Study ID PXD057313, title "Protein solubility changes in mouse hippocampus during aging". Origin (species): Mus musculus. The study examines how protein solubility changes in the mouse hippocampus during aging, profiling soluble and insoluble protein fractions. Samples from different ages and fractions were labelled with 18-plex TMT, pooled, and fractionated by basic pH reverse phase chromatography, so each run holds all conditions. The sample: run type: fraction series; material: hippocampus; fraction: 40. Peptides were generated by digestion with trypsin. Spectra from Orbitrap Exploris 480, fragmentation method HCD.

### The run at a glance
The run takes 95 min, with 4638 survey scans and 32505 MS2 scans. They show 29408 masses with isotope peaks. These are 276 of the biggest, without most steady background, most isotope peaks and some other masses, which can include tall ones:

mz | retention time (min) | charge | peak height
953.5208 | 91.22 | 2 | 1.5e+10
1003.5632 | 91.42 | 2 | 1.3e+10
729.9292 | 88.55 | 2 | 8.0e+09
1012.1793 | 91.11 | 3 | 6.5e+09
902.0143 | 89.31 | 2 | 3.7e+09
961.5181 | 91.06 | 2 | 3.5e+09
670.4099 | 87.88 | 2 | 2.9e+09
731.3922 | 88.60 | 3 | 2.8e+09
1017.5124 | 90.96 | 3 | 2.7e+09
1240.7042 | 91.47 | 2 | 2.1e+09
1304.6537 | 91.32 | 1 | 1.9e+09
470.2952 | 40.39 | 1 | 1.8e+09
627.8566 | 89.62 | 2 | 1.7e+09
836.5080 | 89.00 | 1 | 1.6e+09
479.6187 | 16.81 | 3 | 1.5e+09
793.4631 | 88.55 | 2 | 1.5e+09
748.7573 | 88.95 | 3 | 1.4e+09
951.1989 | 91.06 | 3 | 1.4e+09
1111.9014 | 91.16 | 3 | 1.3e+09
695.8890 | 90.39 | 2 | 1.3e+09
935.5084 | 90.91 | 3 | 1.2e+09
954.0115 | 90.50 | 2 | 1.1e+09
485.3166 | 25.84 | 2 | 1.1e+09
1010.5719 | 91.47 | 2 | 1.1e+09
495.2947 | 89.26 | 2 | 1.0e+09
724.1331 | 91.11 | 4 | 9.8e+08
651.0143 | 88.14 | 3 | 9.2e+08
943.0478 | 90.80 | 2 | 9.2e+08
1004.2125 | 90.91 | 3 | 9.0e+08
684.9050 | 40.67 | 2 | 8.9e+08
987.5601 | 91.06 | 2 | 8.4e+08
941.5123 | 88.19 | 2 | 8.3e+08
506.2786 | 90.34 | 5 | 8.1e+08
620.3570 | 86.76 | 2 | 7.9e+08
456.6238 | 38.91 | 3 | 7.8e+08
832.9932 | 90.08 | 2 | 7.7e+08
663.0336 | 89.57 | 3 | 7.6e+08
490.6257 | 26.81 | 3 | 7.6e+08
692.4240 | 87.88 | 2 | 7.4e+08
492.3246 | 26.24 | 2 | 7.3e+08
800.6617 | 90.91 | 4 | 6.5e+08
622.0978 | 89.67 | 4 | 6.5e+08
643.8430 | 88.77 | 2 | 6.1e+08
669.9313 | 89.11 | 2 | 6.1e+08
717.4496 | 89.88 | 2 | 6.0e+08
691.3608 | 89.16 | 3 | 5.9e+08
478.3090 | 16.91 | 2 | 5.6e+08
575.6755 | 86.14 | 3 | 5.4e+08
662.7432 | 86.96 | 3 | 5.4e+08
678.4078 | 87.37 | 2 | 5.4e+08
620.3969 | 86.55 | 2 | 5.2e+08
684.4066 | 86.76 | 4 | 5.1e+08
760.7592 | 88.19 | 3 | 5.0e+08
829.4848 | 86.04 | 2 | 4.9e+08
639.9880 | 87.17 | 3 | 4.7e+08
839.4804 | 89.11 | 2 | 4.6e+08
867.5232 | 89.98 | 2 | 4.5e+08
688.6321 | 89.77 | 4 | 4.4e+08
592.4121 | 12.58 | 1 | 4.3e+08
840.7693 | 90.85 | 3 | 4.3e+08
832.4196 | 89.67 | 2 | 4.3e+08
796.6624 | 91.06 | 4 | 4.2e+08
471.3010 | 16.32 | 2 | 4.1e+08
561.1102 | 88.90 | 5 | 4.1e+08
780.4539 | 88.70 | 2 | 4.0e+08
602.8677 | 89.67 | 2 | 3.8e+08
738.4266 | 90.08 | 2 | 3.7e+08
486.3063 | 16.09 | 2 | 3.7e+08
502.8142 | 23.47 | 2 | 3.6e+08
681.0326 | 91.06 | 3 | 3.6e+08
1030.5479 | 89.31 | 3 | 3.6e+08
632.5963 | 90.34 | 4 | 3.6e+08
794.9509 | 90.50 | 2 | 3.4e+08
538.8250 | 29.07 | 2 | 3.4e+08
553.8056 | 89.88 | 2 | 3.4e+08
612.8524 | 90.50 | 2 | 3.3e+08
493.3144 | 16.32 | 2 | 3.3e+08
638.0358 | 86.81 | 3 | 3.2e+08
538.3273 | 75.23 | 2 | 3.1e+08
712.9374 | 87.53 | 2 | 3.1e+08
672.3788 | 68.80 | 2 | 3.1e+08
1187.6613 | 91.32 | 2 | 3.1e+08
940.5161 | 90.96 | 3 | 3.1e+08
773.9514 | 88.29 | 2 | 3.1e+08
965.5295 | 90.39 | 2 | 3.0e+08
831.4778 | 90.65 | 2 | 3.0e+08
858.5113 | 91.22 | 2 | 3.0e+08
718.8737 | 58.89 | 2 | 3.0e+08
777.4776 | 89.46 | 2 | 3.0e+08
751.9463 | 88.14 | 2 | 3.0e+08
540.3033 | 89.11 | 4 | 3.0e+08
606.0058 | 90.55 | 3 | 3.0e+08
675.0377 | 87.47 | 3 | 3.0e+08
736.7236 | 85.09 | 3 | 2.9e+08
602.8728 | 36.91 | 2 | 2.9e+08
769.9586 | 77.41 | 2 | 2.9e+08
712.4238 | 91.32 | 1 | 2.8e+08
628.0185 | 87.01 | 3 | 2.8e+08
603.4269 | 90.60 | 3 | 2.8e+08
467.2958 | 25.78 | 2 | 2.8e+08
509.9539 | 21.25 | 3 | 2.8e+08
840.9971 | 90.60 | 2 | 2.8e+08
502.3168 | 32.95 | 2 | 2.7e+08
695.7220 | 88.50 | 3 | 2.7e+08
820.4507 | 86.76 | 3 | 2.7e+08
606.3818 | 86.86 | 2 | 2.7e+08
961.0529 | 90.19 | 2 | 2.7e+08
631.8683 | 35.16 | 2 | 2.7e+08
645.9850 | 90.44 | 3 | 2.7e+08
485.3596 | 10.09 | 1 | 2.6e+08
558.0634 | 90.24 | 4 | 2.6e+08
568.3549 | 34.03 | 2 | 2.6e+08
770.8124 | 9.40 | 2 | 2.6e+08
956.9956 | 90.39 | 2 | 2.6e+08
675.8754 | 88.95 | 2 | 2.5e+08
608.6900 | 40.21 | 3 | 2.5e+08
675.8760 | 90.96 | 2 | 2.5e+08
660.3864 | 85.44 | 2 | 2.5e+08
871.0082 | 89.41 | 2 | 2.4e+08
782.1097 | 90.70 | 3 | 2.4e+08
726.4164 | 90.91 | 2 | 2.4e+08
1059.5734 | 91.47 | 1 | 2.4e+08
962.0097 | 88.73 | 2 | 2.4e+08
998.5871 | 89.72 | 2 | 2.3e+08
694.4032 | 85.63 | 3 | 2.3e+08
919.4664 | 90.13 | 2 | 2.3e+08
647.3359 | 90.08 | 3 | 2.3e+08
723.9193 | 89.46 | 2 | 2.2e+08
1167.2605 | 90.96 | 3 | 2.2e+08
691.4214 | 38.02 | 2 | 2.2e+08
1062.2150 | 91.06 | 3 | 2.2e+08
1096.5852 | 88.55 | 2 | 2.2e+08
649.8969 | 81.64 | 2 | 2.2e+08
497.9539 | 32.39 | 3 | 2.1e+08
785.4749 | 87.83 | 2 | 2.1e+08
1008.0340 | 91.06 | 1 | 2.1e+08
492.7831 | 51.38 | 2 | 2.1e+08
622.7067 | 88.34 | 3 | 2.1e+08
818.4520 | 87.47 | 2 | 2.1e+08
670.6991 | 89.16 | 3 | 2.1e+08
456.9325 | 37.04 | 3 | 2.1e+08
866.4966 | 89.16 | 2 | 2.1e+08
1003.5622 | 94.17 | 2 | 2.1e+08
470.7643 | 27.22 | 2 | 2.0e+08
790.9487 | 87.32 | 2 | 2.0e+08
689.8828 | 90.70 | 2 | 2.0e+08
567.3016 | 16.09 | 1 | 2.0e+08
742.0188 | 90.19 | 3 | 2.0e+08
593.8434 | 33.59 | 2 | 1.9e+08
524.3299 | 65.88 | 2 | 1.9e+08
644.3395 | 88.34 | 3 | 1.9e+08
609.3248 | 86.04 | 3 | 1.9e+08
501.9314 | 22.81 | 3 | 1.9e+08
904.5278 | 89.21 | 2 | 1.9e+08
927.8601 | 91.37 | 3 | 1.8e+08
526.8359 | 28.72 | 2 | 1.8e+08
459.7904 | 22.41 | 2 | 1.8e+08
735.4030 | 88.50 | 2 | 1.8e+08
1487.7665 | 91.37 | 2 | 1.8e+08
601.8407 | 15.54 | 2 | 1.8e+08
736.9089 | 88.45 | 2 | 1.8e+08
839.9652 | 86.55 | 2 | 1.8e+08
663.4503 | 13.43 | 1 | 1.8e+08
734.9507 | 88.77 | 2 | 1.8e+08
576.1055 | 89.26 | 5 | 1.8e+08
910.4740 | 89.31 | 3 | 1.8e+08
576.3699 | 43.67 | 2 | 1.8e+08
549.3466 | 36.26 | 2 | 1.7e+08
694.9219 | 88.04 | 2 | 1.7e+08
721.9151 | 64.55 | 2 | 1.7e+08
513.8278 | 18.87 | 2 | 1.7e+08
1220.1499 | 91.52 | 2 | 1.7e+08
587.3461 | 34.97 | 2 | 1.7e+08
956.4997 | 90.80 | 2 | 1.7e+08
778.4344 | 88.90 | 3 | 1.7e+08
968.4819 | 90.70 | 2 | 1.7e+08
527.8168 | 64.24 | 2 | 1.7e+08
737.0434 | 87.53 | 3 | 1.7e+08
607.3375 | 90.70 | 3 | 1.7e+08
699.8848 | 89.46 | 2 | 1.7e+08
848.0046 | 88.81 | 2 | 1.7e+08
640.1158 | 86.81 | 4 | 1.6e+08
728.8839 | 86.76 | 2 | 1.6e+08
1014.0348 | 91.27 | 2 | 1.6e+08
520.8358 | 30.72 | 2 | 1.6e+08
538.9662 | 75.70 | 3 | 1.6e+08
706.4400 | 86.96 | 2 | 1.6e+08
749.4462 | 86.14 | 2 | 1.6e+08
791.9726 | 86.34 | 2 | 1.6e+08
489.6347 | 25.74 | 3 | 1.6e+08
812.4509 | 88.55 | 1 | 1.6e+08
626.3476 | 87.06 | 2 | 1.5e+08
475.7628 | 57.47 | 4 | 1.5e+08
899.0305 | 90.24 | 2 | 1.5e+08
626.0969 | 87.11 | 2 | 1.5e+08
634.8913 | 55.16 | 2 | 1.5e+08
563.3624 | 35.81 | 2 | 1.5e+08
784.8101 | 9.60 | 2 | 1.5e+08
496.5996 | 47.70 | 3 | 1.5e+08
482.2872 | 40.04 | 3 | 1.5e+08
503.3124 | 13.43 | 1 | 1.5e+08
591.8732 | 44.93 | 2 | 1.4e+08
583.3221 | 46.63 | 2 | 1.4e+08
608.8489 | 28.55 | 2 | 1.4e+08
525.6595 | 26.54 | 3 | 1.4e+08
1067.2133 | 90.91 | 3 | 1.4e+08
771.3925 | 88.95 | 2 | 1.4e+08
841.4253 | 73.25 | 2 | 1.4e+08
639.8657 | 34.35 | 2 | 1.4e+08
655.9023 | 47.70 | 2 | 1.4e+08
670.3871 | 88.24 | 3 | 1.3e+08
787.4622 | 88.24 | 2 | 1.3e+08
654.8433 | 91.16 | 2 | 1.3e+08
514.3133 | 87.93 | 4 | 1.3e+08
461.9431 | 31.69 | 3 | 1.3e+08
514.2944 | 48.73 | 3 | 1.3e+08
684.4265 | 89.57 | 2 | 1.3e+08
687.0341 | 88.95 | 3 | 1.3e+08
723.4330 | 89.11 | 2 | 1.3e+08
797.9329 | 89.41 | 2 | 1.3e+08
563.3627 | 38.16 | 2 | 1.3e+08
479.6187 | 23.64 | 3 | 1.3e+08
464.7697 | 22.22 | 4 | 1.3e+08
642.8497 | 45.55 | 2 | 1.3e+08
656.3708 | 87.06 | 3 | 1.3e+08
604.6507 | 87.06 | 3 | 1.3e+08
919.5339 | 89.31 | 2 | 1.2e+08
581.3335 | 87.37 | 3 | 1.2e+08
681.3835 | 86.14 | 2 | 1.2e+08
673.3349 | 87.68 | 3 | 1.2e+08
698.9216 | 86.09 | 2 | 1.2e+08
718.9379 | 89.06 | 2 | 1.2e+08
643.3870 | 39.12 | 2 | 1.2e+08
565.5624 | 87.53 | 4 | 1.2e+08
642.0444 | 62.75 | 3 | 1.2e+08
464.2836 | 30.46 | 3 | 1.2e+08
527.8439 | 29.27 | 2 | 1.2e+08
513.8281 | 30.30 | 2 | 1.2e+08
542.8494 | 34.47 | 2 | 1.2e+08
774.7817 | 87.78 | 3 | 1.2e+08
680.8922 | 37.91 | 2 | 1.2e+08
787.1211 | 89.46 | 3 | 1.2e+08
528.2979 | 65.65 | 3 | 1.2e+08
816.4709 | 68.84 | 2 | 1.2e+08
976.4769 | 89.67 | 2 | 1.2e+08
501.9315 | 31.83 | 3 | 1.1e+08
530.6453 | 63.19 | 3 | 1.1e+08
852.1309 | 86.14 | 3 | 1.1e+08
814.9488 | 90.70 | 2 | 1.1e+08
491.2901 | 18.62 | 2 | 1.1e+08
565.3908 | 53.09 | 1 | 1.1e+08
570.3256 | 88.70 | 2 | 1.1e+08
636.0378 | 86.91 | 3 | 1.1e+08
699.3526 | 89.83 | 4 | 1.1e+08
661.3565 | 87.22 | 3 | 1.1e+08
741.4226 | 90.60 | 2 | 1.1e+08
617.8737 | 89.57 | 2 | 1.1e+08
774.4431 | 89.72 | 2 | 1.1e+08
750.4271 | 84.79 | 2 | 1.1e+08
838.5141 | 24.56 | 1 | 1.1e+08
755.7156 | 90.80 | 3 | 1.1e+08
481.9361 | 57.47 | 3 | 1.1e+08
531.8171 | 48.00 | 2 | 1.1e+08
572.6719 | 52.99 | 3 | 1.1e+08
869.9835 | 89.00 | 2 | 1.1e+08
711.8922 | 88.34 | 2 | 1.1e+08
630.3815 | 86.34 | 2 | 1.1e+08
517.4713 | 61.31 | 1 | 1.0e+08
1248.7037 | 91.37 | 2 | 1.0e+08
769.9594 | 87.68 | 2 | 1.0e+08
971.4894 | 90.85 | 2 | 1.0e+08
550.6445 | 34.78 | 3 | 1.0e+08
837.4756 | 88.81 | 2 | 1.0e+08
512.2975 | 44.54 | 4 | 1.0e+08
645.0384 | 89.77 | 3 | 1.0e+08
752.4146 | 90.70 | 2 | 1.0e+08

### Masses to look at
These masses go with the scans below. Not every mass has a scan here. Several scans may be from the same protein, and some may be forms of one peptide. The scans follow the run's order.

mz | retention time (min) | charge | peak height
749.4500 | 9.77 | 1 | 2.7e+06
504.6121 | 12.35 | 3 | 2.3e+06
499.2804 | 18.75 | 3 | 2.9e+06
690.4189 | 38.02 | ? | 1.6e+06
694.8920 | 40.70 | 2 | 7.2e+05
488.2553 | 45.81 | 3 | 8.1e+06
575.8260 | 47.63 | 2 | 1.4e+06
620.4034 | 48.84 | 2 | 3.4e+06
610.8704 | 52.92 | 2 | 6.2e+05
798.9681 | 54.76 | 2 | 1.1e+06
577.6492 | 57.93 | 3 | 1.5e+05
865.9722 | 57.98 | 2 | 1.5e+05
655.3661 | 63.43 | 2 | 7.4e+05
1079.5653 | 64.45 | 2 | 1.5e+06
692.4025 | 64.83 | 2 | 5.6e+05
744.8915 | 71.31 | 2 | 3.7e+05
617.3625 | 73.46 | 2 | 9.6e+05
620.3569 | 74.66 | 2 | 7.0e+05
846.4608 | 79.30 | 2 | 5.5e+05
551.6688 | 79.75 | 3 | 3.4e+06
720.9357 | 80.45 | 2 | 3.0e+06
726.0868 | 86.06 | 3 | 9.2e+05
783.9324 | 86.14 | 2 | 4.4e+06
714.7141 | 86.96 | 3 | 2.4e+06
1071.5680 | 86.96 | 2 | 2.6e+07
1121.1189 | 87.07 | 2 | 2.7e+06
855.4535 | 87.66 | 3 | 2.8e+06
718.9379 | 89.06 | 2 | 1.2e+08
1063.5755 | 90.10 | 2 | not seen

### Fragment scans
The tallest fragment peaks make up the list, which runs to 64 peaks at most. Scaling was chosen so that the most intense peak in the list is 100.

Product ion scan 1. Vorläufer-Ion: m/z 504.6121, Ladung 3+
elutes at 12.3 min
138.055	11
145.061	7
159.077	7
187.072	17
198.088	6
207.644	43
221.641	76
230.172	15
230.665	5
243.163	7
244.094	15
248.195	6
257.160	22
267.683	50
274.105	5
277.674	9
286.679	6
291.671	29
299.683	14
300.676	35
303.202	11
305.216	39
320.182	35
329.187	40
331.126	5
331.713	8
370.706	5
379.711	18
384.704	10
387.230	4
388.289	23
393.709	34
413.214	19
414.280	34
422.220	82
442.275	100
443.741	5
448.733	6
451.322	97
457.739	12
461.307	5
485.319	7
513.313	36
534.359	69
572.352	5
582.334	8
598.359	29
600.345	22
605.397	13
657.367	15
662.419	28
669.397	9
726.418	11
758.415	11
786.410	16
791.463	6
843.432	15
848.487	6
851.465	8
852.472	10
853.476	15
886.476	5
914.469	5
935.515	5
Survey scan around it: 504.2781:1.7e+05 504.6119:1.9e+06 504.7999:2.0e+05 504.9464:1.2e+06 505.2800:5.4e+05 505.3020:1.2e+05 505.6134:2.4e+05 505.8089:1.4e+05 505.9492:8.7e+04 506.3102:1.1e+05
Ion assignments: 145.061 = int. SG, 159.077 = int. AS, 187.072 = int. GE, 221.641 = b(1) 2+, 244.094 = int. GEG, 257.160 = b(2) 2+, 267.683 = y(2)-CH4SO 2+, 274.105 = int. SGE, 291.671 = b(3)-H2O 2+, 299.683 = y(2) 2+, 300.676 = b(3) 2+, 305.216 = tag ion, 320.182 = b(4)-H2O 2+, 329.187 = b(4) 2+, 331.126 = int. SGEG, 384.704 = b(5)-H2O 2+, 393.709 = b(5) 2+, 413.214 = b(6)-H2O 2+, 414.280 = a(1), 422.220 = b(6) 2+, 442.275 = b(1), 448.733 = b(7)-H2O 2+, 451.322 = y(1), 457.739 = b(7) 2+, 485.319 = a(2), 513.313 = b(2), 534.359 = y(2)-CH4SO, 572.352 = a(3), 582.334 = b(3)-H2O, 598.359 = y(2), 600.345 = b(3), 605.397 = y(3)-CH4SO, 657.367 = b(4), 662.419 = y(4)-CH4SO, 669.397 = y(3), 726.418 = y(4), 758.415 = a(5), 786.410 = b(5), 791.463 = y(5)-CH4SO, 843.432 = b(6), 848.487 = y(6)-CH4SO, 886.476 = a(7), 914.469 = b(7), 935.515 = y(7)-CH4SO
Best match: [+304.2071]-HASGEGAM[+15.9949]K[+304.2071]
Probability correct: 99%

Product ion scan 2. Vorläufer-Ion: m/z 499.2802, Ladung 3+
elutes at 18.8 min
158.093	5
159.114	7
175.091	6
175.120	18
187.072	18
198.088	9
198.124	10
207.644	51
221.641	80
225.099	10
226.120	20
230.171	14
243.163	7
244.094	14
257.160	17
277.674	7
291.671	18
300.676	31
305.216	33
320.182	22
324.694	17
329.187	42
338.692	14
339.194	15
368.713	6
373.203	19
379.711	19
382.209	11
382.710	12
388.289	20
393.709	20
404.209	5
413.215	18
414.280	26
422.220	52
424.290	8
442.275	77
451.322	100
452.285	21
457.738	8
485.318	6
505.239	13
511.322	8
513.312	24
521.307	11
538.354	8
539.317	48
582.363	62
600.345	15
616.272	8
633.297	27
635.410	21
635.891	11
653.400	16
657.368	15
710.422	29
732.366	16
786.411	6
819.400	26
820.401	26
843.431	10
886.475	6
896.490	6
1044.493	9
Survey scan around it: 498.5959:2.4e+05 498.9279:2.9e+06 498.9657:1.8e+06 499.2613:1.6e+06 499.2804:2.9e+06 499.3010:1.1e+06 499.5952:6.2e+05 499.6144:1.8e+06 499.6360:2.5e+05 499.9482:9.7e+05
Relative to scan 1, this peptide measures about 16.00 Da lighter. Shared peaks include scan 1's b(4), b(4) 2+, b(5), b(5) 2+, b(6), b(6) 2+, b(7) 2+ and y(1). Shifted by that mass: that scan's y(2) to 582.363, y(3) to 653.400, y(4) to 710.422.
Ion assignments: 187.072 = int. GE, 221.641 = b(1) 2+, 244.094 = int. GEG, 257.160 = b(2) 2+, 291.671 = b(3)-H2O 2+, 300.676 = b(3) 2+, 305.216 = tag ion, 320.182 = b(4)-H2O 2+, 329.187 = b(4) 2+, 393.709 = b(5) 2+, 413.215 = b(6)-H2O 2+, 414.280 = a(1), 422.220 = b(6) 2+, 442.275 = b(1), 451.322 = y(1), 457.738 = b(7) 2+, 485.318 = a(2), 513.312 = b(2), 582.363 = y(2), 600.345 = b(3), 653.400 = y(3), 657.368 = b(4), 710.422 = y(4), 786.411 = b(5), 843.431 = b(6), 896.490 = y(6)
Best match: [+304.2071]-HASGEGAMK[+304.2071]
Probability correct: 99%
Probably mixed in: [+304.2071]-FSHSVQNSER/3 at m/z 498.93, with 175.120 = y(1), 505.239 = y(4), 539.317 = b(2), 633.297 = y(5), 732.366 = y(6), 819.400 = y(7)

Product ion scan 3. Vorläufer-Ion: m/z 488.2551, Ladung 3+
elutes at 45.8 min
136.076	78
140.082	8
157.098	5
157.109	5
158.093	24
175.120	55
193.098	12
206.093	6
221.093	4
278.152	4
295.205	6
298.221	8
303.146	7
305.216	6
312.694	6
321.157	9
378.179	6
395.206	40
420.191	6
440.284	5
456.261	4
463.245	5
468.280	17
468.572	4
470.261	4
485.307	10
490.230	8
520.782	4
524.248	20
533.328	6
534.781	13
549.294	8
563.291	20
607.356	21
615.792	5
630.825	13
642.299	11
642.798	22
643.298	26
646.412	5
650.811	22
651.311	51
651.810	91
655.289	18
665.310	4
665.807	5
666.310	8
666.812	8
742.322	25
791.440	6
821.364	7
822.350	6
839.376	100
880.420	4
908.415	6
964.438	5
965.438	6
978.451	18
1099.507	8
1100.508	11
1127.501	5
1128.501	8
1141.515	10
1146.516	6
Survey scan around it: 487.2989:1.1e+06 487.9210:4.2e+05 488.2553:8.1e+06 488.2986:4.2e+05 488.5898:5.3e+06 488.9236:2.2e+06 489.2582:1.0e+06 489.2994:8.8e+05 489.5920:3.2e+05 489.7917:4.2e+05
Ion assignments: 136.076 = imm Y, 157.109 = y(1)-H2O, 158.093 = y(1)-NH3, 175.120 = y(1), 193.098 = int. GY-CO, 221.093 = int. GY, 305.216 = tag ion, 312.694 = b(2) 2+, 321.157 = y(2)-NH3, 378.179 = y(3)-NH3, 395.206 = y(3), 420.191 = y(7) 2+, 440.284 = a(1), 468.280 = b(1), 470.261 = b(5) 2+, 524.248 = y(4), 534.781 = b(6) 2+, 563.291 = b(7) 2+, 607.356 = b(2)-NH3, 655.289 = y(5), 742.322 = y(6), 791.440 = b(4)-NH3, 821.364 = y(7)-H2O, 822.350 = y(7)-NH3, 839.376 = y(7), 978.451 = y(8)-NH3
Best match: [+304.2071]-YRPSMEGYR
Probability correct: 99%

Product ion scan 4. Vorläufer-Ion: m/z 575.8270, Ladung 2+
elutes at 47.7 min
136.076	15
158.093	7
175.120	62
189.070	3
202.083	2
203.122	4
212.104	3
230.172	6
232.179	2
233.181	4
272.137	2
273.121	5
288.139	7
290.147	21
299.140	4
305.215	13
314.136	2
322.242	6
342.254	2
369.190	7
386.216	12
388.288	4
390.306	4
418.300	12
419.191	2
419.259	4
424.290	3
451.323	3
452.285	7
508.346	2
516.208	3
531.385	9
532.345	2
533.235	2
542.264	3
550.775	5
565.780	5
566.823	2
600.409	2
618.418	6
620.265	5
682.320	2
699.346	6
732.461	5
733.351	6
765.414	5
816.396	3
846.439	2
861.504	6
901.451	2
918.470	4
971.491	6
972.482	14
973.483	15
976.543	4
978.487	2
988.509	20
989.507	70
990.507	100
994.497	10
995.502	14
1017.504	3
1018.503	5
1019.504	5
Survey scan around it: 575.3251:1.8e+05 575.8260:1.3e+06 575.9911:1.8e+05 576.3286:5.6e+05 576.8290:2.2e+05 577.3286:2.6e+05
Ion assignments: 158.093 = y(1)-NH3, 175.120 = y(1), 272.137 = y(2)-H2O, 273.121 = y(2)-NH3, 290.147 = y(2), 305.215 = tag ion, 390.306 = a(1), 418.300 = b(1), 419.191 = y(3), 516.208 = y(4)-NH3, 531.385 = b(2), 533.235 = y(4), 566.823 = prec-H2O 2+, 600.409 = b(3)-H2O, 618.418 = b(3), 620.265 = y(5), 732.461 = b(4), 733.351 = y(6), 861.504 = b(5)
Best match: [+304.2071]-LLSNEDR
Probability correct: 80%
Other contenders: [+304.2071]-ILSNEDR (confidence 20%)
Mass alone cannot separate the I and L versions.

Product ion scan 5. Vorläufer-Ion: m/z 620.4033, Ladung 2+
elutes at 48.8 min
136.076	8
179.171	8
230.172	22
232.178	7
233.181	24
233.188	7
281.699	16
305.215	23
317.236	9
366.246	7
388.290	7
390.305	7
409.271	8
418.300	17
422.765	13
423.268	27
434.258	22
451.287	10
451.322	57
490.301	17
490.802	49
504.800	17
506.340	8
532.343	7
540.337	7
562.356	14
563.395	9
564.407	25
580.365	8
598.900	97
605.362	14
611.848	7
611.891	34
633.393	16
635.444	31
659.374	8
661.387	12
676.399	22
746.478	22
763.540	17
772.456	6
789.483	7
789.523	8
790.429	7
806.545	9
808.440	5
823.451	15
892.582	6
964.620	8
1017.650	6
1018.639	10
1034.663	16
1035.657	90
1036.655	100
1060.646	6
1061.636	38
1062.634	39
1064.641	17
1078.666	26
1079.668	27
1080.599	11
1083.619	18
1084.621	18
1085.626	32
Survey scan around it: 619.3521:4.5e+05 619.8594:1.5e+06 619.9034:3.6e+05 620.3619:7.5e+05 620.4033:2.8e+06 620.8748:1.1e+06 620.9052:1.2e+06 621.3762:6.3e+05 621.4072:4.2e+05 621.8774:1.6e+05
Ion assignments: 305.215 = tag ion, 451.322 = y(1), 564.407 = y(2), 605.362 = b(4), 611.891 = prec-NH3 2+, 635.444 = y(3), 676.399 = b(5), 746.478 = y(5)-NH3, 789.483 = b(6)
Best match: [+304.2071]-TAAGAIK[+304.2071]
Probability correct: 80%
Other contenders: anything else (confidence 20%)

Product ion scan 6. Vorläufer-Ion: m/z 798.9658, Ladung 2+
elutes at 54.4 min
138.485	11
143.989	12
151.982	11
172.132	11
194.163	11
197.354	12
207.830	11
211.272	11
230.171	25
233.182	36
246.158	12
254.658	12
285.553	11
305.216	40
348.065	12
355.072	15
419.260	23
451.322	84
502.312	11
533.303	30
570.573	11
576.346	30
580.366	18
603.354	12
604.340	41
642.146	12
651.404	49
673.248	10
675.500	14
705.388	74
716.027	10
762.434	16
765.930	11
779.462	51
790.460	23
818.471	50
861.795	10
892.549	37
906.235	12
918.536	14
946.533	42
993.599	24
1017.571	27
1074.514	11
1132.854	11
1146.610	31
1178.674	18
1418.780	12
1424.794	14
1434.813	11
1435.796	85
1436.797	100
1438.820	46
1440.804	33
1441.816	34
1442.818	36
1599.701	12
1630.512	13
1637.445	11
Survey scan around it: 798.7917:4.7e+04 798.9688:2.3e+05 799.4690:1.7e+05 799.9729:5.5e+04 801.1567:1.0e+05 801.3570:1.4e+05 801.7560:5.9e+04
Ion assignments: 305.216 = tag ion, 419.260 = b(1), 451.322 = y(1), 533.303 = b(2), 576.346 = a(3), 580.366 = y(2), 604.340 = b(3), 651.404 = y(3), 705.388 = b(4), 762.434 = y(4)-NH3, 779.462 = y(4), 790.460 = prec-NH3 2+, 818.471 = b(5), 892.549 = y(5), 918.536 = a(6), 946.533 = b(6), 993.599 = y(6), 1017.571 = b(7), 1146.610 = b(8), 1178.674 = y(8)
Best match: [+304.2071]-NNATLQAEK[+304.2071]
Probability correct: 99%

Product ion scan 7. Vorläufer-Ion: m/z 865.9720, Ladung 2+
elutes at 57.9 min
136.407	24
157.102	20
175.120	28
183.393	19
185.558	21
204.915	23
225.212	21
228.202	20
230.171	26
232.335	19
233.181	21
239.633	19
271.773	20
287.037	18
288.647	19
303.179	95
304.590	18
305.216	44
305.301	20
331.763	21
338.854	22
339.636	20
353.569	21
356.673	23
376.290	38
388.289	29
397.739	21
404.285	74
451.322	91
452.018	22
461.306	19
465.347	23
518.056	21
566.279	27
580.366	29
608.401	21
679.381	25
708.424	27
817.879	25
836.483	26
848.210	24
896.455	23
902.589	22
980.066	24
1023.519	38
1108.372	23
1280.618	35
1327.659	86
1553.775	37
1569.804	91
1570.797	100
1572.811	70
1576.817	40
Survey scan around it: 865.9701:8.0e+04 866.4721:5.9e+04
Ion assignments: 305.216 = tag ion, 376.290 = a(1), 404.285 = b(1), 451.322 = y(1), 461.306 = b(2), 580.366 = y(2), 679.381 = b(4), 708.424 = y(3), 836.483 = y(4), 1023.519 = b(7), 1280.618 = b(9), 1327.659 = y(9)
Best match: [+304.2071]-VGMSSEQQEK[+304.2071]
Probability correct: 99%

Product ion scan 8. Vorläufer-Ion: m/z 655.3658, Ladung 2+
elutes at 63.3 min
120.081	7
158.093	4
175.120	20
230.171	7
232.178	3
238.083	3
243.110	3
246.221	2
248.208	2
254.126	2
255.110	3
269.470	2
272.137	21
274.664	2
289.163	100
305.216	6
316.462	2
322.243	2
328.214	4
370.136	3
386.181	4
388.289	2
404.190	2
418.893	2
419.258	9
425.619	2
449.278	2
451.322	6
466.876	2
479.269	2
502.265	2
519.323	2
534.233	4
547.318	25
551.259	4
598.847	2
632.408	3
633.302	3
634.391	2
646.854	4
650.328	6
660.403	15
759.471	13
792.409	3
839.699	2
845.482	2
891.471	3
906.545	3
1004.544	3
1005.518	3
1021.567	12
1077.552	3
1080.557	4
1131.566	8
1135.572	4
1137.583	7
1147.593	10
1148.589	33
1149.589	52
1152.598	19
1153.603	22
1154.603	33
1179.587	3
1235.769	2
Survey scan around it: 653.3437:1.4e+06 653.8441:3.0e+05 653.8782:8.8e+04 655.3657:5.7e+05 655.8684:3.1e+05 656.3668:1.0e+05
Ion assignments: 120.081 = imm F, 158.093 = y(1)-NH3, 175.120 = y(1), 272.137 = y(2)-NH3, 289.163 = y(2), 305.216 = tag ion, 386.181 = y(3)-H2O, 404.190 = y(3), 419.258 = b(1), 519.323 = a(2), 534.233 = y(4)-NH3, 547.318 = b(2), 551.259 = y(4), 632.408 = a(3), 633.302 = y(5)-NH3, 646.854 = prec-NH3 2+, 650.328 = y(5), 660.403 = b(3), 759.471 = b(4), 891.471 = y(7), 906.545 = b(5), 1004.544 = b(6)-NH3, 1021.567 = b(6)
Best match: [+304.2071]-NQIVFDNR
Probability correct: 99%

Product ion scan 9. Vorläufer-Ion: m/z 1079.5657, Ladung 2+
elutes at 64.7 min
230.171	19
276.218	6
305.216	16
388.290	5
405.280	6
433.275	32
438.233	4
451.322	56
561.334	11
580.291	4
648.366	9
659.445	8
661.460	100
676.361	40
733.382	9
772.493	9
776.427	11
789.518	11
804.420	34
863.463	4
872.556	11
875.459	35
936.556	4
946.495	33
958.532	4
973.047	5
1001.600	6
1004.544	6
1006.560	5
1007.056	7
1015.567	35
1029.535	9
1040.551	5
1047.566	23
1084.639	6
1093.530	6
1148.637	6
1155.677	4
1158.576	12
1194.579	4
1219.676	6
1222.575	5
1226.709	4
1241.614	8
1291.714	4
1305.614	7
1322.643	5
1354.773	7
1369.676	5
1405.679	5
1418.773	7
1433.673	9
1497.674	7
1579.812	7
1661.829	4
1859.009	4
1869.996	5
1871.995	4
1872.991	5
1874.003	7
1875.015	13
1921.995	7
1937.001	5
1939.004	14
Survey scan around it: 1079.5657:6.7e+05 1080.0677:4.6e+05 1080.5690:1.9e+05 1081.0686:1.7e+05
Ion assignments: 305.216 = tag ion, 405.280 = a(1), 433.275 = b(1), 451.322 = y(1), 561.334 = b(2), 648.366 = a(3), 661.460 = y(3), 676.361 = b(3), 733.382 = b(4), 772.493 = y(4)-NH3, 776.427 = a(5), 789.518 = y(4), 804.420 = b(5), 872.556 = y(5)-CH4SO, 875.459 = b(6), 936.556 = y(5), 946.495 = b(7), 1001.600 = y(6)-CH4SO, 1029.535 = b(8)-CH4SO, 1047.566 = prec-CH4SO 2+, 1093.530 = b(8), 1148.637 = y(7)-CH4SO, 1158.576 = b(9)-CH4SO, 1194.579 = a(9), 1219.676 = y(8)-CH4SO, 1222.575 = b(9), 1305.614 = b(10)-CH4SO, 1418.773 = y(11)-CH4SO, 1433.673 = b(11)-CH4SO, 1497.674 = b(11)
Best match: [+304.2071]-QQDGAAAM[+15.9949]EM[+15.9949]QPLK[+304.2071]
Probability correct: 99%

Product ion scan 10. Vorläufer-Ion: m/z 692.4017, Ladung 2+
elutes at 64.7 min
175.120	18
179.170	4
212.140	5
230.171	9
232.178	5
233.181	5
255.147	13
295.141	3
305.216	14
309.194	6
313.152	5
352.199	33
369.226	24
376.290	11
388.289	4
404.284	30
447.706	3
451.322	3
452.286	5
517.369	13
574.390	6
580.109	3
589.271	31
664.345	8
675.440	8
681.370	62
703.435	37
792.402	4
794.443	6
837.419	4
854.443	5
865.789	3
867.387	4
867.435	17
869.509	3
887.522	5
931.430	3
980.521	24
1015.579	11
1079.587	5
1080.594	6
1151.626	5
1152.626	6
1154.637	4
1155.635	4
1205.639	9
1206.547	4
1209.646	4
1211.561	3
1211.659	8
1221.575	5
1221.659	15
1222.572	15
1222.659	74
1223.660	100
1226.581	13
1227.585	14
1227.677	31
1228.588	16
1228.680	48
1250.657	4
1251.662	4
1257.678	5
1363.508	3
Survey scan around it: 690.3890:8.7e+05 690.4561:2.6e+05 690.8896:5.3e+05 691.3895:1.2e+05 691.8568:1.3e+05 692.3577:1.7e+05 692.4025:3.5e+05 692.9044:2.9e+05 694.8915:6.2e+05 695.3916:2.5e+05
Ion assignments: 175.120 = y(1), 255.147 = y(2)-NH3, 295.141 = int. PSQ-H2O, 305.216 = tag ion, 313.152 = int. PSQ, 352.199 = y(3)-NH3, 369.226 = y(3), 376.290 = a(1), 404.284 = b(1), 517.369 = b(2), 574.390 = b(3), 664.345 = y(6)-NH3, 675.440 = a(4), 681.370 = y(6), 703.435 = b(4), 792.402 = y(7)-H2O, 867.435 = y(8), 869.509 = b(6)-H2O, 887.522 = b(6), 980.521 = y(9), 1015.579 = b(7)
Best match: [+304.2071]-VLGEPSQPPR
Probability correct: 95%

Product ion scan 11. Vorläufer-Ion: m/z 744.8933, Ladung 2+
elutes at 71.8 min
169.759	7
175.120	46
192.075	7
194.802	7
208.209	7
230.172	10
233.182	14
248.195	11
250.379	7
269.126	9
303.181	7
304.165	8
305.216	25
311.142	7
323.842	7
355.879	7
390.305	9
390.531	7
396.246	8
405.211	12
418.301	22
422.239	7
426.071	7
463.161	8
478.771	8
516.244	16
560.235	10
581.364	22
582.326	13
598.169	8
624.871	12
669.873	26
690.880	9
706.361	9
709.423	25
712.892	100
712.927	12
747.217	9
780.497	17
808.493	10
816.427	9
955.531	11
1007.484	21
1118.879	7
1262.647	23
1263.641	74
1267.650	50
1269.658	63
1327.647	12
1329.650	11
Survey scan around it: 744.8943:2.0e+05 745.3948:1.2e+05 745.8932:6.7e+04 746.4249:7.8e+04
Ion assignments: 175.120 = y(1), 304.165 = y(2), 305.216 = tag ion, 390.305 = a(1), 405.211 = y(3), 418.301 = b(1), 516.244 = y(4)-H2O, 581.364 = b(2), 709.423 = b(3), 712.892 = prec-CH4SO 2+, 780.497 = a(4), 808.493 = b(4), 955.531 = b(5), 1007.484 = y(8)-CH4SO
Best match: [+304.2071]-LYQVM[+15.9949]ETER
Probability correct: 99%

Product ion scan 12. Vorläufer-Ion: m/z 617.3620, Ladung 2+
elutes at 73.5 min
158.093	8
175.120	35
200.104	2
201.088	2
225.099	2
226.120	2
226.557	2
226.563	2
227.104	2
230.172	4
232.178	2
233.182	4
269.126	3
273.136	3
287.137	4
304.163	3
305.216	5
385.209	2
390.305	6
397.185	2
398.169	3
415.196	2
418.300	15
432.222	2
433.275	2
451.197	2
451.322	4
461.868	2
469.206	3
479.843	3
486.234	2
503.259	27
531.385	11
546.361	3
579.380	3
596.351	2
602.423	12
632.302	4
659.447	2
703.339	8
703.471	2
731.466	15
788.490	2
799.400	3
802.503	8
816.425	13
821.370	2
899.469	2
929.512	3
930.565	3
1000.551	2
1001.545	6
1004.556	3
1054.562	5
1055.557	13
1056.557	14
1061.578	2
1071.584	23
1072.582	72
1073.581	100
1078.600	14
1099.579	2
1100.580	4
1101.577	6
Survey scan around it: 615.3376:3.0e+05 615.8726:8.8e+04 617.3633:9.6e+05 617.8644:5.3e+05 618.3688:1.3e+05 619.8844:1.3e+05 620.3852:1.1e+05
Ion assignments: 158.093 = y(1)-NH3, 175.120 = y(1), 287.137 = y(2)-NH3, 304.163 = y(2), 305.216 = tag ion, 385.209 = int. LAEA, 390.305 = a(1), 415.196 = y(3)-NH3, 418.300 = b(1), 432.222 = y(3), 486.234 = y(4)-NH3, 503.259 = y(4), 531.385 = b(2), 602.423 = b(3), 632.302 = y(5), 703.339 = y(6), 703.471 = a(4), 731.466 = b(4), 799.400 = y(7)-NH3, 802.503 = b(5), 816.425 = y(7), 930.565 = b(6)
Best match: [+304.2071]-LLAEAQER
Probability correct: 99%

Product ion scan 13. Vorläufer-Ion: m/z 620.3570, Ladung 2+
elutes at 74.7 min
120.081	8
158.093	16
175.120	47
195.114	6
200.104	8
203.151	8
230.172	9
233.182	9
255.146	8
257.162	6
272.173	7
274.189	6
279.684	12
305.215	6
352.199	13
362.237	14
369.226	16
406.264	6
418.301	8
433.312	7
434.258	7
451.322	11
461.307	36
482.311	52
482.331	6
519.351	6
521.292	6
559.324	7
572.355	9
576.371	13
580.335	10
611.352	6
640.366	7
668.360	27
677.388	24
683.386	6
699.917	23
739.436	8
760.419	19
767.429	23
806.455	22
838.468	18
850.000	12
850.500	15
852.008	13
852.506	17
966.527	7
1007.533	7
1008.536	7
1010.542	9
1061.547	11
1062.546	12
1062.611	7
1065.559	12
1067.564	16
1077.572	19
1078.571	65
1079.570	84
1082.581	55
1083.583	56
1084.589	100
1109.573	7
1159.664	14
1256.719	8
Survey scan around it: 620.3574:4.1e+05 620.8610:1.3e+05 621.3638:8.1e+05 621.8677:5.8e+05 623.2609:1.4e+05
Ion assignments: 120.081 = imm F, 158.093 = y(1)-NH3, 175.120 = y(1), 257.162 = y(2)-NH3, 274.189 = y(2), 305.215 = tag ion, 406.264 = a(1), 434.258 = b(1), 521.292 = b(2), 572.355 = y(5), 611.352 = prec-H2O 2+, 640.366 = a(3), 668.360 = b(3), 739.436 = a(4), 767.429 = b(4), 806.455 = y(7), 838.468 = b(5), 966.527 = b(6)
Best match: [+304.2071]-ESFVAQVR
Probability correct: 99%

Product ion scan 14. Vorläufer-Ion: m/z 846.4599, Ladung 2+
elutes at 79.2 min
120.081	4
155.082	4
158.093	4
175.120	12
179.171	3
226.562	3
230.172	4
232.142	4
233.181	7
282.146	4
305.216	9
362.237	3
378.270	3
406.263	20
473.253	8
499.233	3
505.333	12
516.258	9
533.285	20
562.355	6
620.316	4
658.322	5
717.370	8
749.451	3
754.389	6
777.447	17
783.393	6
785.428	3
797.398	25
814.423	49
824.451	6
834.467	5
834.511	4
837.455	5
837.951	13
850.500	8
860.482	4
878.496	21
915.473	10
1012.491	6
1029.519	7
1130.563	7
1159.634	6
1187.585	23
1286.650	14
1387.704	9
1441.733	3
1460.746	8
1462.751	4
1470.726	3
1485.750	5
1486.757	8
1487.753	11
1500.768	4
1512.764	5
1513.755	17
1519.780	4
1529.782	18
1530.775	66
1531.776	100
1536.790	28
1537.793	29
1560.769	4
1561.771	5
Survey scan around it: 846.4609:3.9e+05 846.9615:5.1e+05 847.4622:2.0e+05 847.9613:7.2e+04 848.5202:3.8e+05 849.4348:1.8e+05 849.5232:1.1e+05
Ion assignments: 120.081 = imm F, 155.082 = int. PG, 158.093 = y(1)-NH3, 175.120 = y(1), 232.142 = y(2), 282.146 = int. PPS, 305.216 = tag ion, 378.270 = a(1), 406.263 = b(1), 505.333 = b(2), 516.258 = y(5)-NH3, 533.285 = y(5), 562.355 = b(3), 620.316 = y(6), 717.370 = y(7), 749.451 = a(5), 777.447 = b(5), 797.398 = y(8)-NH3, 814.423 = y(8), 837.455 = prec-H2O 2+, 837.951 = prec-NH3 2+, 850.500 = a(6), 860.482 = b(6)-H2O, 878.496 = b(6), 915.473 = y(9), 1012.491 = y(10)-NH3, 1029.519 = y(10), 1130.563 = y(11), 1159.634 = b(9), 1187.585 = y(12), 1286.650 = y(13), 1500.768 = b(13)-NH3
Best match: [+304.2071]-TVGTNTPPSPGFGR
Probability correct: 99%

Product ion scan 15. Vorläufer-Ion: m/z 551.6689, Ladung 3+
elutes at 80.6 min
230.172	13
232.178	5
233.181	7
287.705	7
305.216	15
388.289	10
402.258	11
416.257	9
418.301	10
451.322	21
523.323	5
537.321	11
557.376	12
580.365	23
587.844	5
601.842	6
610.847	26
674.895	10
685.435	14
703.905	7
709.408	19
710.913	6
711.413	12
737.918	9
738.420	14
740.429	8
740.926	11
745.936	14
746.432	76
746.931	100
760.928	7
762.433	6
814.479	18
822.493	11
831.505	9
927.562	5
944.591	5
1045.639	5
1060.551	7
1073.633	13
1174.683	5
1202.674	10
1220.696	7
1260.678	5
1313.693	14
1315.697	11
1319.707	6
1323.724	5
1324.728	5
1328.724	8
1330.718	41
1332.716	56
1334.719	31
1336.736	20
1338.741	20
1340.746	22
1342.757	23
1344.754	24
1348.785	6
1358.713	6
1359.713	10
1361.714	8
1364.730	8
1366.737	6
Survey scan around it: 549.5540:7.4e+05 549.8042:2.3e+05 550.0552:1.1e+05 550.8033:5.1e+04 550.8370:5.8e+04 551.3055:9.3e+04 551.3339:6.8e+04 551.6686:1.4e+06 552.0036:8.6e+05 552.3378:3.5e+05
Ion assignments: 287.705 = b(2) 2+, 305.216 = tag ion, 416.257 = b(4) 2+, 418.301 = b(1), 451.322 = y(1), 537.321 = b(6) 2+, 557.376 = b(2)-NH3, 580.365 = y(2), 601.842 = b(7) 2+, 685.435 = b(3)-NH3, 709.408 = y(3), 814.479 = b(4)-NH3, 822.493 = y(4), 831.505 = b(4), 927.562 = b(5)-NH3, 944.591 = b(5), 1045.639 = a(6), 1073.633 = b(6), 1174.683 = a(7), 1202.674 = b(7)
Best match: [+304.2071]-LRQELEEK[+304.2071]
Probability correct: 99%

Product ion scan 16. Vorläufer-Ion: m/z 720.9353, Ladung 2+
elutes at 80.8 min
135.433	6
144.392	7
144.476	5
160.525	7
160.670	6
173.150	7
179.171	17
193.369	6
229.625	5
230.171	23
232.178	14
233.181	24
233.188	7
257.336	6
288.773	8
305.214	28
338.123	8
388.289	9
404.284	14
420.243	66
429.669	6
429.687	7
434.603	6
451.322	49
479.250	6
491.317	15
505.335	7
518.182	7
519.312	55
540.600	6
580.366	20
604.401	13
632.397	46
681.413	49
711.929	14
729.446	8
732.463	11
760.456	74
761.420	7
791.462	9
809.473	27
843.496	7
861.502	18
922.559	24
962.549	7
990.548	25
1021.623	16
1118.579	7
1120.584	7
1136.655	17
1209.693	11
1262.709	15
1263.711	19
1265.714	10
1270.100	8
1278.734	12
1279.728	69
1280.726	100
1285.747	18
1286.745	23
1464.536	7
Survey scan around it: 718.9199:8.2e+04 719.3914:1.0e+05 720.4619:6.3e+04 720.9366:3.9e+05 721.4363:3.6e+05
Ion assignments: 305.214 = tag ion, 420.243 = b(1), 451.322 = y(1), 491.317 = a(2), 519.312 = b(2), 580.366 = y(2), 604.401 = a(3), 632.397 = b(3), 681.413 = y(3), 711.929 = prec-H2O 2+, 732.463 = a(4), 760.456 = b(4), 791.462 = y(4)-H2O, 809.473 = y(4), 843.496 = b(5)-H2O, 861.502 = b(5), 922.559 = y(5), 962.549 = a(6), 990.548 = b(6), 1021.623 = y(6)
Best match: [+304.2071]-DVLQTEK[+304.2071]
Probability correct: 99%

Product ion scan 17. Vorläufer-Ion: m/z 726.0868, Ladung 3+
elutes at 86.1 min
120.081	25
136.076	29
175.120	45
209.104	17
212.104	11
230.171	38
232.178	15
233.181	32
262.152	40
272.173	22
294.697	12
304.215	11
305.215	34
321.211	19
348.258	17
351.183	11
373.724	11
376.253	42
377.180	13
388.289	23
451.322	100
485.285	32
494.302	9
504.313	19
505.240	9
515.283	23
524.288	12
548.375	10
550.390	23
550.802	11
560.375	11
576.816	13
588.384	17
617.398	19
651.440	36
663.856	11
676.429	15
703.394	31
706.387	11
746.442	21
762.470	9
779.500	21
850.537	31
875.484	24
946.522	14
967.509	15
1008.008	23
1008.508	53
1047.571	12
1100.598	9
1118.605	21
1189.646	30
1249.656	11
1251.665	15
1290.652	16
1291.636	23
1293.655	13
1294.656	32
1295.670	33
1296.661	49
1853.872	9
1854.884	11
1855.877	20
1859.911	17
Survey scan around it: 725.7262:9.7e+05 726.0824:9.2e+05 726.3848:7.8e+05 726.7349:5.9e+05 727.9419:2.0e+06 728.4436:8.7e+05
Ion assignments: 305.215 = tag ion, 348.258 = a(1), 376.253 = b(1), 451.322 = y(1), 494.302 = y(6) 2+, 504.313 = b(2), 550.390 = y(2), 617.398 = b(3), 651.440 = y(3), 663.856 = b(10) 2+, 746.442 = b(4), 762.470 = y(4)-NH3, 779.500 = y(4), 850.537 = y(5), 875.484 = b(5), 946.522 = b(6), 1047.571 = b(7), 1100.598 = b(8)-H2O, 1118.605 = b(8), 1189.646 = b(9)
Best match: [+304.2071]-AQLEEATAAHAQTVK[+304.2071]
Probability correct: 90%

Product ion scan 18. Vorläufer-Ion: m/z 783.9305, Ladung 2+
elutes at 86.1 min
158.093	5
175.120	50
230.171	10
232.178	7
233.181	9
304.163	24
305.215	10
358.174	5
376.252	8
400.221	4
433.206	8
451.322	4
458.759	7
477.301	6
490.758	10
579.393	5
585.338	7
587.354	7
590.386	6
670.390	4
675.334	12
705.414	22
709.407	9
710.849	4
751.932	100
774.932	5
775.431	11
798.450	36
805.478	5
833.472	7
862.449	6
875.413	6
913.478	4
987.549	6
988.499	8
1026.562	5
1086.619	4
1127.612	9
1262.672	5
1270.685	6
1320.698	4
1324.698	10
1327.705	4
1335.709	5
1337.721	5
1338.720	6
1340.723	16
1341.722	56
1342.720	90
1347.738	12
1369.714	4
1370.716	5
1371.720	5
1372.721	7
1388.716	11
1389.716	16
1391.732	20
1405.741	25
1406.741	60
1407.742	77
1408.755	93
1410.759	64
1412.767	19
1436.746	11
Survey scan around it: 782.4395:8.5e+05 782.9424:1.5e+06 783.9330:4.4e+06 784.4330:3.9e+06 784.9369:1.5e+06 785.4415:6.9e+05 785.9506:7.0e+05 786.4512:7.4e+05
Ion assignments: 158.093 = y(1)-NH3, 175.120 = y(1), 304.163 = y(2), 305.215 = tag ion, 376.252 = b(1), 400.221 = y(3)-NH3, 477.301 = b(2), 587.354 = y(5), 590.386 = b(3), 670.390 = y(6)-CH4SO, 705.414 = b(4), 751.932 = prec-CH4SO 2+, 774.932 = prec-H2O 2+, 798.450 = y(7)-CH4SO, 805.478 = a(5), 833.472 = b(5), 862.449 = y(7), 913.478 = y(8)-CH4SO, 987.549 = b(7)-CH4SO, 1026.562 = y(9)-CH4SO, 1086.619 = b(8)-CH4SO, 1127.612 = y(10)-CH4SO
Best match: [+304.2071]-ATLDQM[+15.9949]AVLER
Probability correct: 90%

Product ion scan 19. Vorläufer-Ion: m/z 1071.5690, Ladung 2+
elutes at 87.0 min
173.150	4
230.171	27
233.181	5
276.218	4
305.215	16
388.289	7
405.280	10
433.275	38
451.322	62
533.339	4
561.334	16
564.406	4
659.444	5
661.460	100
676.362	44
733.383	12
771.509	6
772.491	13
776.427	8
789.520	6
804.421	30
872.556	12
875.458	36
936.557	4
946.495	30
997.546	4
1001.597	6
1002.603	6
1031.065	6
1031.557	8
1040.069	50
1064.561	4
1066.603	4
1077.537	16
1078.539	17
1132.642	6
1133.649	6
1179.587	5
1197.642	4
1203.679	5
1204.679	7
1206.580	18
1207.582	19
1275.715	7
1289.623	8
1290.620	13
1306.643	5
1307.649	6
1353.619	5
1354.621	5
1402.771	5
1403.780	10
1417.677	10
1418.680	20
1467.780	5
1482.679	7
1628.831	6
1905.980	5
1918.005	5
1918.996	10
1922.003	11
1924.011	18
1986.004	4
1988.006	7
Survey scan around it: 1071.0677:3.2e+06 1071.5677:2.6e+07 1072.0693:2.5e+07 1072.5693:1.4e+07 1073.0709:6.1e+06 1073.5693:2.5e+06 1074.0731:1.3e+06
Compared with scan 9, the neutral mass is about 15.99 Da lighter. Shared peaks include scan 9's b(4), b(5), b(6), b(7), y(1), y(3), y(4) and y(5). Moved by the same mass: scan 9's b(8) to 1077.537, b(9) to 1206.580.
Ion assignments: 305.215 = tag ion, 405.280 = a(1), 433.275 = b(1), 451.322 = y(1), 533.339 = a(2), 561.334 = b(2), 564.406 = y(2), 661.460 = y(3), 676.362 = b(3), 733.383 = b(4), 771.509 = y(4)-H2O, 772.491 = y(4)-NH3, 776.427 = a(5), 789.520 = y(4), 804.421 = b(5), 872.556 = y(5)-CH4SO, 875.458 = b(6), 936.557 = y(5), 946.495 = b(7), 1001.597 = y(6)-CH4SO, 1002.603 = y(6)-CH4SO isotope, 1077.537 = b(8), 1078.539 = b(8) isotope, 1132.642 = y(7)-CH4SO, 1133.649 = y(7)-CH4SO isotope, 1203.679 = y(8)-CH4SO, 1204.679 = y(8)-CH4SO isotope, 1206.580 = b(9), 1207.582 = b(9) isotope, 1289.623 = b(10)-CH4SO, 1290.620 = b(10)-CH4SO isotope, 1353.619 = b(10), 1354.621 = b(10) isotope, 1402.771 = y(11)-CH4SO, 1417.677 = b(11)-CH4SO
Best match: [+304.2071]-QQDGAAAMEM[+15.9949]QPLK[+304.2071]
Probability correct: 99%

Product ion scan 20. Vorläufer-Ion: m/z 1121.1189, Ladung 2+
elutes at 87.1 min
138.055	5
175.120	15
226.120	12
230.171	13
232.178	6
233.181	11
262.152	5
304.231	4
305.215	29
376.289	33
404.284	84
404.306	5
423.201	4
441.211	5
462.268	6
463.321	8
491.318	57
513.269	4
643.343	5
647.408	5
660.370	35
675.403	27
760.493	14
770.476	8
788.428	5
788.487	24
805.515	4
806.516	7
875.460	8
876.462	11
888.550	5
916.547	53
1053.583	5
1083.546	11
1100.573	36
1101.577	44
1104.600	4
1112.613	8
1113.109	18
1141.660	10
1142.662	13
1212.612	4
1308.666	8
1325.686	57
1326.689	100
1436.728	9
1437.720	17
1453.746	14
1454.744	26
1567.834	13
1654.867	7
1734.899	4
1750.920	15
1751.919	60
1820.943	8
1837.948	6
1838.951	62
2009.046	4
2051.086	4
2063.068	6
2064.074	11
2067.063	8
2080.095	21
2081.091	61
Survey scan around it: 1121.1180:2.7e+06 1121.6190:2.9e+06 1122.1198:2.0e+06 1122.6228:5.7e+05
Ion assignments: 175.120 = y(1), 226.120 = int. QP, 262.152 = y(2), 305.215 = tag ion, 376.289 = a(1), 404.284 = b(1), 441.211 = int. QPQS, 462.268 = y(4), 463.321 = a(2), 491.318 = b(2), 643.343 = y(6)-NH3, 647.408 = a(4), 660.370 = y(6), 675.403 = b(4), 760.493 = a(5), 770.476 = b(5)-H2O, 788.428 = y(7), 788.487 = b(5), 875.460 = y(8), 888.550 = a(6), 916.547 = b(6), 1083.546 = y(10)-NH3, 1100.573 = y(10), 1101.577 = y(10) isotope, 1112.613 = prec-NH3 2+, 1113.109 = prec-NH3 2+ isotope, 1141.660 = b(8), 1142.662 = b(8) isotope, 1308.666 = y(12)-NH3, 1325.686 = y(12), 1436.728 = y(13)-NH3, 1453.746 = y(13), 1750.920 = y(16), 1837.948 = y(17)
Best match: [+304.2071]-VSPSIQPQPQSQPTSLSR
Probability correct: 99%

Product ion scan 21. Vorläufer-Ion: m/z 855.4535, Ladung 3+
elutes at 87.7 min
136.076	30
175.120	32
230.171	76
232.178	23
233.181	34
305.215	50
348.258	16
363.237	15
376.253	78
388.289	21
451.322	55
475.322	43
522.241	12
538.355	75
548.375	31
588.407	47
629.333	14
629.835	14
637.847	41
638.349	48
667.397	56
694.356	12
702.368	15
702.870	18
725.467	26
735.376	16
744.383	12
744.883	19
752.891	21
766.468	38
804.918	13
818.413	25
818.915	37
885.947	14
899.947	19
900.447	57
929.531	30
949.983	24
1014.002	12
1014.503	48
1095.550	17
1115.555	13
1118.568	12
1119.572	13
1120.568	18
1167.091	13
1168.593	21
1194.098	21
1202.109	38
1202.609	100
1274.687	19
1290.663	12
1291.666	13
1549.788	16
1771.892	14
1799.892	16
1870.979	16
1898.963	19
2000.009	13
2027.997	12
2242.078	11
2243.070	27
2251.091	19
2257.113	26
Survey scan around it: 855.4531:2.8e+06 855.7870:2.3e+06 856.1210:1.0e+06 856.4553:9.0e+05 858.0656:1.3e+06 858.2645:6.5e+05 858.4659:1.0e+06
Ion assignments: 136.076 = imm Y, 305.215 = tag ion, 348.258 = a(1), 363.237 = b(4) 2+, 376.253 = b(1), 451.322 = y(1), 475.322 = b(2), 538.355 = y(2), 588.407 = b(3), 629.333 = b(8)-NH3 2+, 629.835 = b(8)-NH3 2+ isotope, 637.847 = b(8) 2+, 638.349 = b(8) 2+ isotope, 667.397 = y(3), 702.368 = b(9) 2+, 702.870 = b(9) 2+ isotope, 725.467 = b(4), 744.383 = b(10)-NH3 2+, 744.883 = b(10)-NH3 2+ isotope, 752.891 = b(10) 2+, 766.468 = y(4), 818.413 = b(11) 2+, 818.915 = b(11) 2+ isotope, 899.947 = b(12) 2+, 929.531 = y(5), 1014.002 = b(14) 2+, 1274.687 = b(8), 1290.663 = y(8), 1291.666 = y(8) isotope
Best match: [+304.2071]-AVIHYRDDETMYVESK[+304.2071]
Probability correct: 99%

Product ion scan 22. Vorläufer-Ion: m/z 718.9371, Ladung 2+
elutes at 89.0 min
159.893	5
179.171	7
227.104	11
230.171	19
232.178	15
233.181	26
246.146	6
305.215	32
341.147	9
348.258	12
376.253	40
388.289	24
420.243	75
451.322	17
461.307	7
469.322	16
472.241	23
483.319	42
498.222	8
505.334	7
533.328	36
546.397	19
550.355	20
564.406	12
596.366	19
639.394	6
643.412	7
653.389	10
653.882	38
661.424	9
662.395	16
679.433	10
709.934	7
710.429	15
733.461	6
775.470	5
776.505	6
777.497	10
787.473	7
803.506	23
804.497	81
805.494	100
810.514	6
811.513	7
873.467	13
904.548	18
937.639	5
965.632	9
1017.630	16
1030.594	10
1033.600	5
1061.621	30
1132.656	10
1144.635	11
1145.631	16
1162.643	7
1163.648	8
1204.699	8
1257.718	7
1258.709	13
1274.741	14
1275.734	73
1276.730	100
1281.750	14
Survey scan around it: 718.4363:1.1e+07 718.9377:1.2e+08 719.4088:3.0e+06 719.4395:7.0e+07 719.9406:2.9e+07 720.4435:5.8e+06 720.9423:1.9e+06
Ion assignments: 305.215 = tag ion, 348.258 = a(1), 376.253 = b(1), 451.322 = y(1), 546.397 = y(2)-H2O, 564.406 = y(2), 643.412 = b(4), 661.424 = y(3)-H2O, 679.433 = y(3), 709.934 = prec-H2O 2+, 710.429 = prec-NH3 2+, 873.467 = b(6), 1061.621 = y(7)
Best match: [+304.2071]-APGIDDIK[+304.2071]
Probability correct: 75%
Other contenders: anything else (confidence 25%)

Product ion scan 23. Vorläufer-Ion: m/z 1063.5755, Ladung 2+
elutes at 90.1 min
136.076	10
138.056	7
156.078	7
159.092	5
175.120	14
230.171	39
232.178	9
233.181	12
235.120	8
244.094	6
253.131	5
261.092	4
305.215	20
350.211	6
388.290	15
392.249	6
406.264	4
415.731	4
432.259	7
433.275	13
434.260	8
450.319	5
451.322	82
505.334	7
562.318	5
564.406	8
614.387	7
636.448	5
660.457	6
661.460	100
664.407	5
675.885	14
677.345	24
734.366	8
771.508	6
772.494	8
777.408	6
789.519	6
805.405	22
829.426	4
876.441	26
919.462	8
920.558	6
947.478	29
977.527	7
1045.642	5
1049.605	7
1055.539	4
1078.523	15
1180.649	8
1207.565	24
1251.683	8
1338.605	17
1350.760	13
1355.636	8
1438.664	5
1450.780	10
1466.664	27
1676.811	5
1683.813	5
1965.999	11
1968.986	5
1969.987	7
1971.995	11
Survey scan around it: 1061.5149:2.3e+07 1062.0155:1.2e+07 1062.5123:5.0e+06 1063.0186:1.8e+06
Compared with scan 19, this peptide measures about 15.99 Da lighter. Recurring here: scan 19's b(1), y(1), y(2), y(3) and y(4). Moved by the same mass: scan 19's y(5) to 920.558.
Ion assignments: 244.094 = int. DGA, 305.215 = tag ion, 433.275 = b(1), 451.322 = y(1), 564.406 = y(2), 661.460 = y(3), 771.508 = y(4)-H2O, 772.494 = y(4)-NH3, 789.519 = y(4), 920.558 = y(5), 1049.605 = y(6), 1180.649 = y(7), 1251.683 = y(8), 1450.780 = y(11)
Best match: [+304.2071]-QQDGAAAMEMQPLK[+304.2071]
Probability correct: 99%

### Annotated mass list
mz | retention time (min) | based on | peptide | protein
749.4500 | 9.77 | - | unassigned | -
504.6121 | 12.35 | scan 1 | [+304.2071]-HASGEGAM[+15.9949]K[+304.2071] | Gucy1b1
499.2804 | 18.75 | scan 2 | [+304.2071]-HASGEGAMK[+304.2071] | Gucy1b1
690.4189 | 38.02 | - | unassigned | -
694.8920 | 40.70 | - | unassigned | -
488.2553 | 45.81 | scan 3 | [+304.2071]-YRPSMEGYR | Ctnnd1
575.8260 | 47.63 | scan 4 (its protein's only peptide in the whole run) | [+304.2071]-LLSNEDR (I or L uncertain) | Baz1b (or a close relative) (rests on one peptide)
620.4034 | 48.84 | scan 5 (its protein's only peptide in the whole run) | [+304.2071]-TAAGAIK[+304.2071] (uncertain) | Slc12a5, if the peptide is right (rests on one peptide)
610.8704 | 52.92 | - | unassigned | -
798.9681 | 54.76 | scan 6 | [+304.2071]-NNATLQAEK[+304.2071] | Ccdc88a
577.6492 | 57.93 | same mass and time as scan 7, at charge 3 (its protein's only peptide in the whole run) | [+304.2071]-VGMSSEQQEK[+304.2071] | Ank3 (rests on one peptide)
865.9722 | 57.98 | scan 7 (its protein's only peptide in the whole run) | [+304.2071]-VGMSSEQQEK[+304.2071] | Ank3 (rests on one peptide)
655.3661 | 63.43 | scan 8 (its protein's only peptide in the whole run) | [+304.2071]-NQIVFDNR | Enah (rests on one peptide)
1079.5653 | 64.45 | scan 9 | [+304.2071]-QQDGAAAM[+15.9949]EM[+15.9949]QPLK[+304.2071] | Atp2b2
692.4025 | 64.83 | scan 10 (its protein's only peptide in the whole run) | [+304.2071]-VLGEPSQPPR | Cables1 (rests on one peptide)
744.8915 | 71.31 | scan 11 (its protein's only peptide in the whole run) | [+304.2071]-LYQVM[+15.9949]ETER | Sik3 (rests on one peptide)
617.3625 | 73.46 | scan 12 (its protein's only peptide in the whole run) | [+304.2071]-LLAEAQER | Trim41 (rests on one peptide)
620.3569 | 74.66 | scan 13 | [+304.2071]-ESFVAQVR | Wnk1
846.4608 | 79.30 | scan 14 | [+304.2071]-TVGTNTPPSPGFGR | Tns1
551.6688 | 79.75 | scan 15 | [+304.2071]-LRQELEEK[+304.2071] | Ccdc88a
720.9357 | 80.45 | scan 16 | [+304.2071]-DVLQTEK[+304.2071] | Crocc
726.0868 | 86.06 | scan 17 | [+304.2071]-AQLEEATAAHAQTVK[+304.2071] | Crocc
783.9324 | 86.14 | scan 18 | [+304.2071]-ATLDQM[+15.9949]AVLER | Crocc
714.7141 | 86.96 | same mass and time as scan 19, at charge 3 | [+304.2071]-QQDGAAAMEM[+15.9949]QPLK[+304.2071] | Atp2b2
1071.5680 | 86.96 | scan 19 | [+304.2071]-QQDGAAAMEM[+15.9949]QPLK[+304.2071] | Atp2b2
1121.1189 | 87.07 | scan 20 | [+304.2071]-VSPSIQPQPQSQPTSLSR | Tns1
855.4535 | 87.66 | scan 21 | [+304.2071]-AVIHYRDDETMYVESK[+304.2071] | Arpc2
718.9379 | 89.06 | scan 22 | [+304.2071]-APGIDDIK[+304.2071] (uncertain) | Wnk1, if the peptide is right
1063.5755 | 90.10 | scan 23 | [+304.2071]-QQDGAAAMEMQPLK[+304.2071] | Atp2b2

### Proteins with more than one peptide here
- Scans 6 and 15: 2 peptides of Girdin (Ccdc88a, Q5SNZ0). These scans cover residues 263-270 and 1054-1062 of its 1873 residues.
- Scans 14 and 20: 2 peptides of Tensin-1 (Tns1, E9Q0S6). These scans cover residues 153-170 and 1338-1351 of its 1888 residues.
- Scans 16, 17 and 18: 3 peptides of Rootletin (Crocc, Q8CJ40). These scans cover residues 698-704, 1123-1137 and 1590-1600 of its 2009 residues.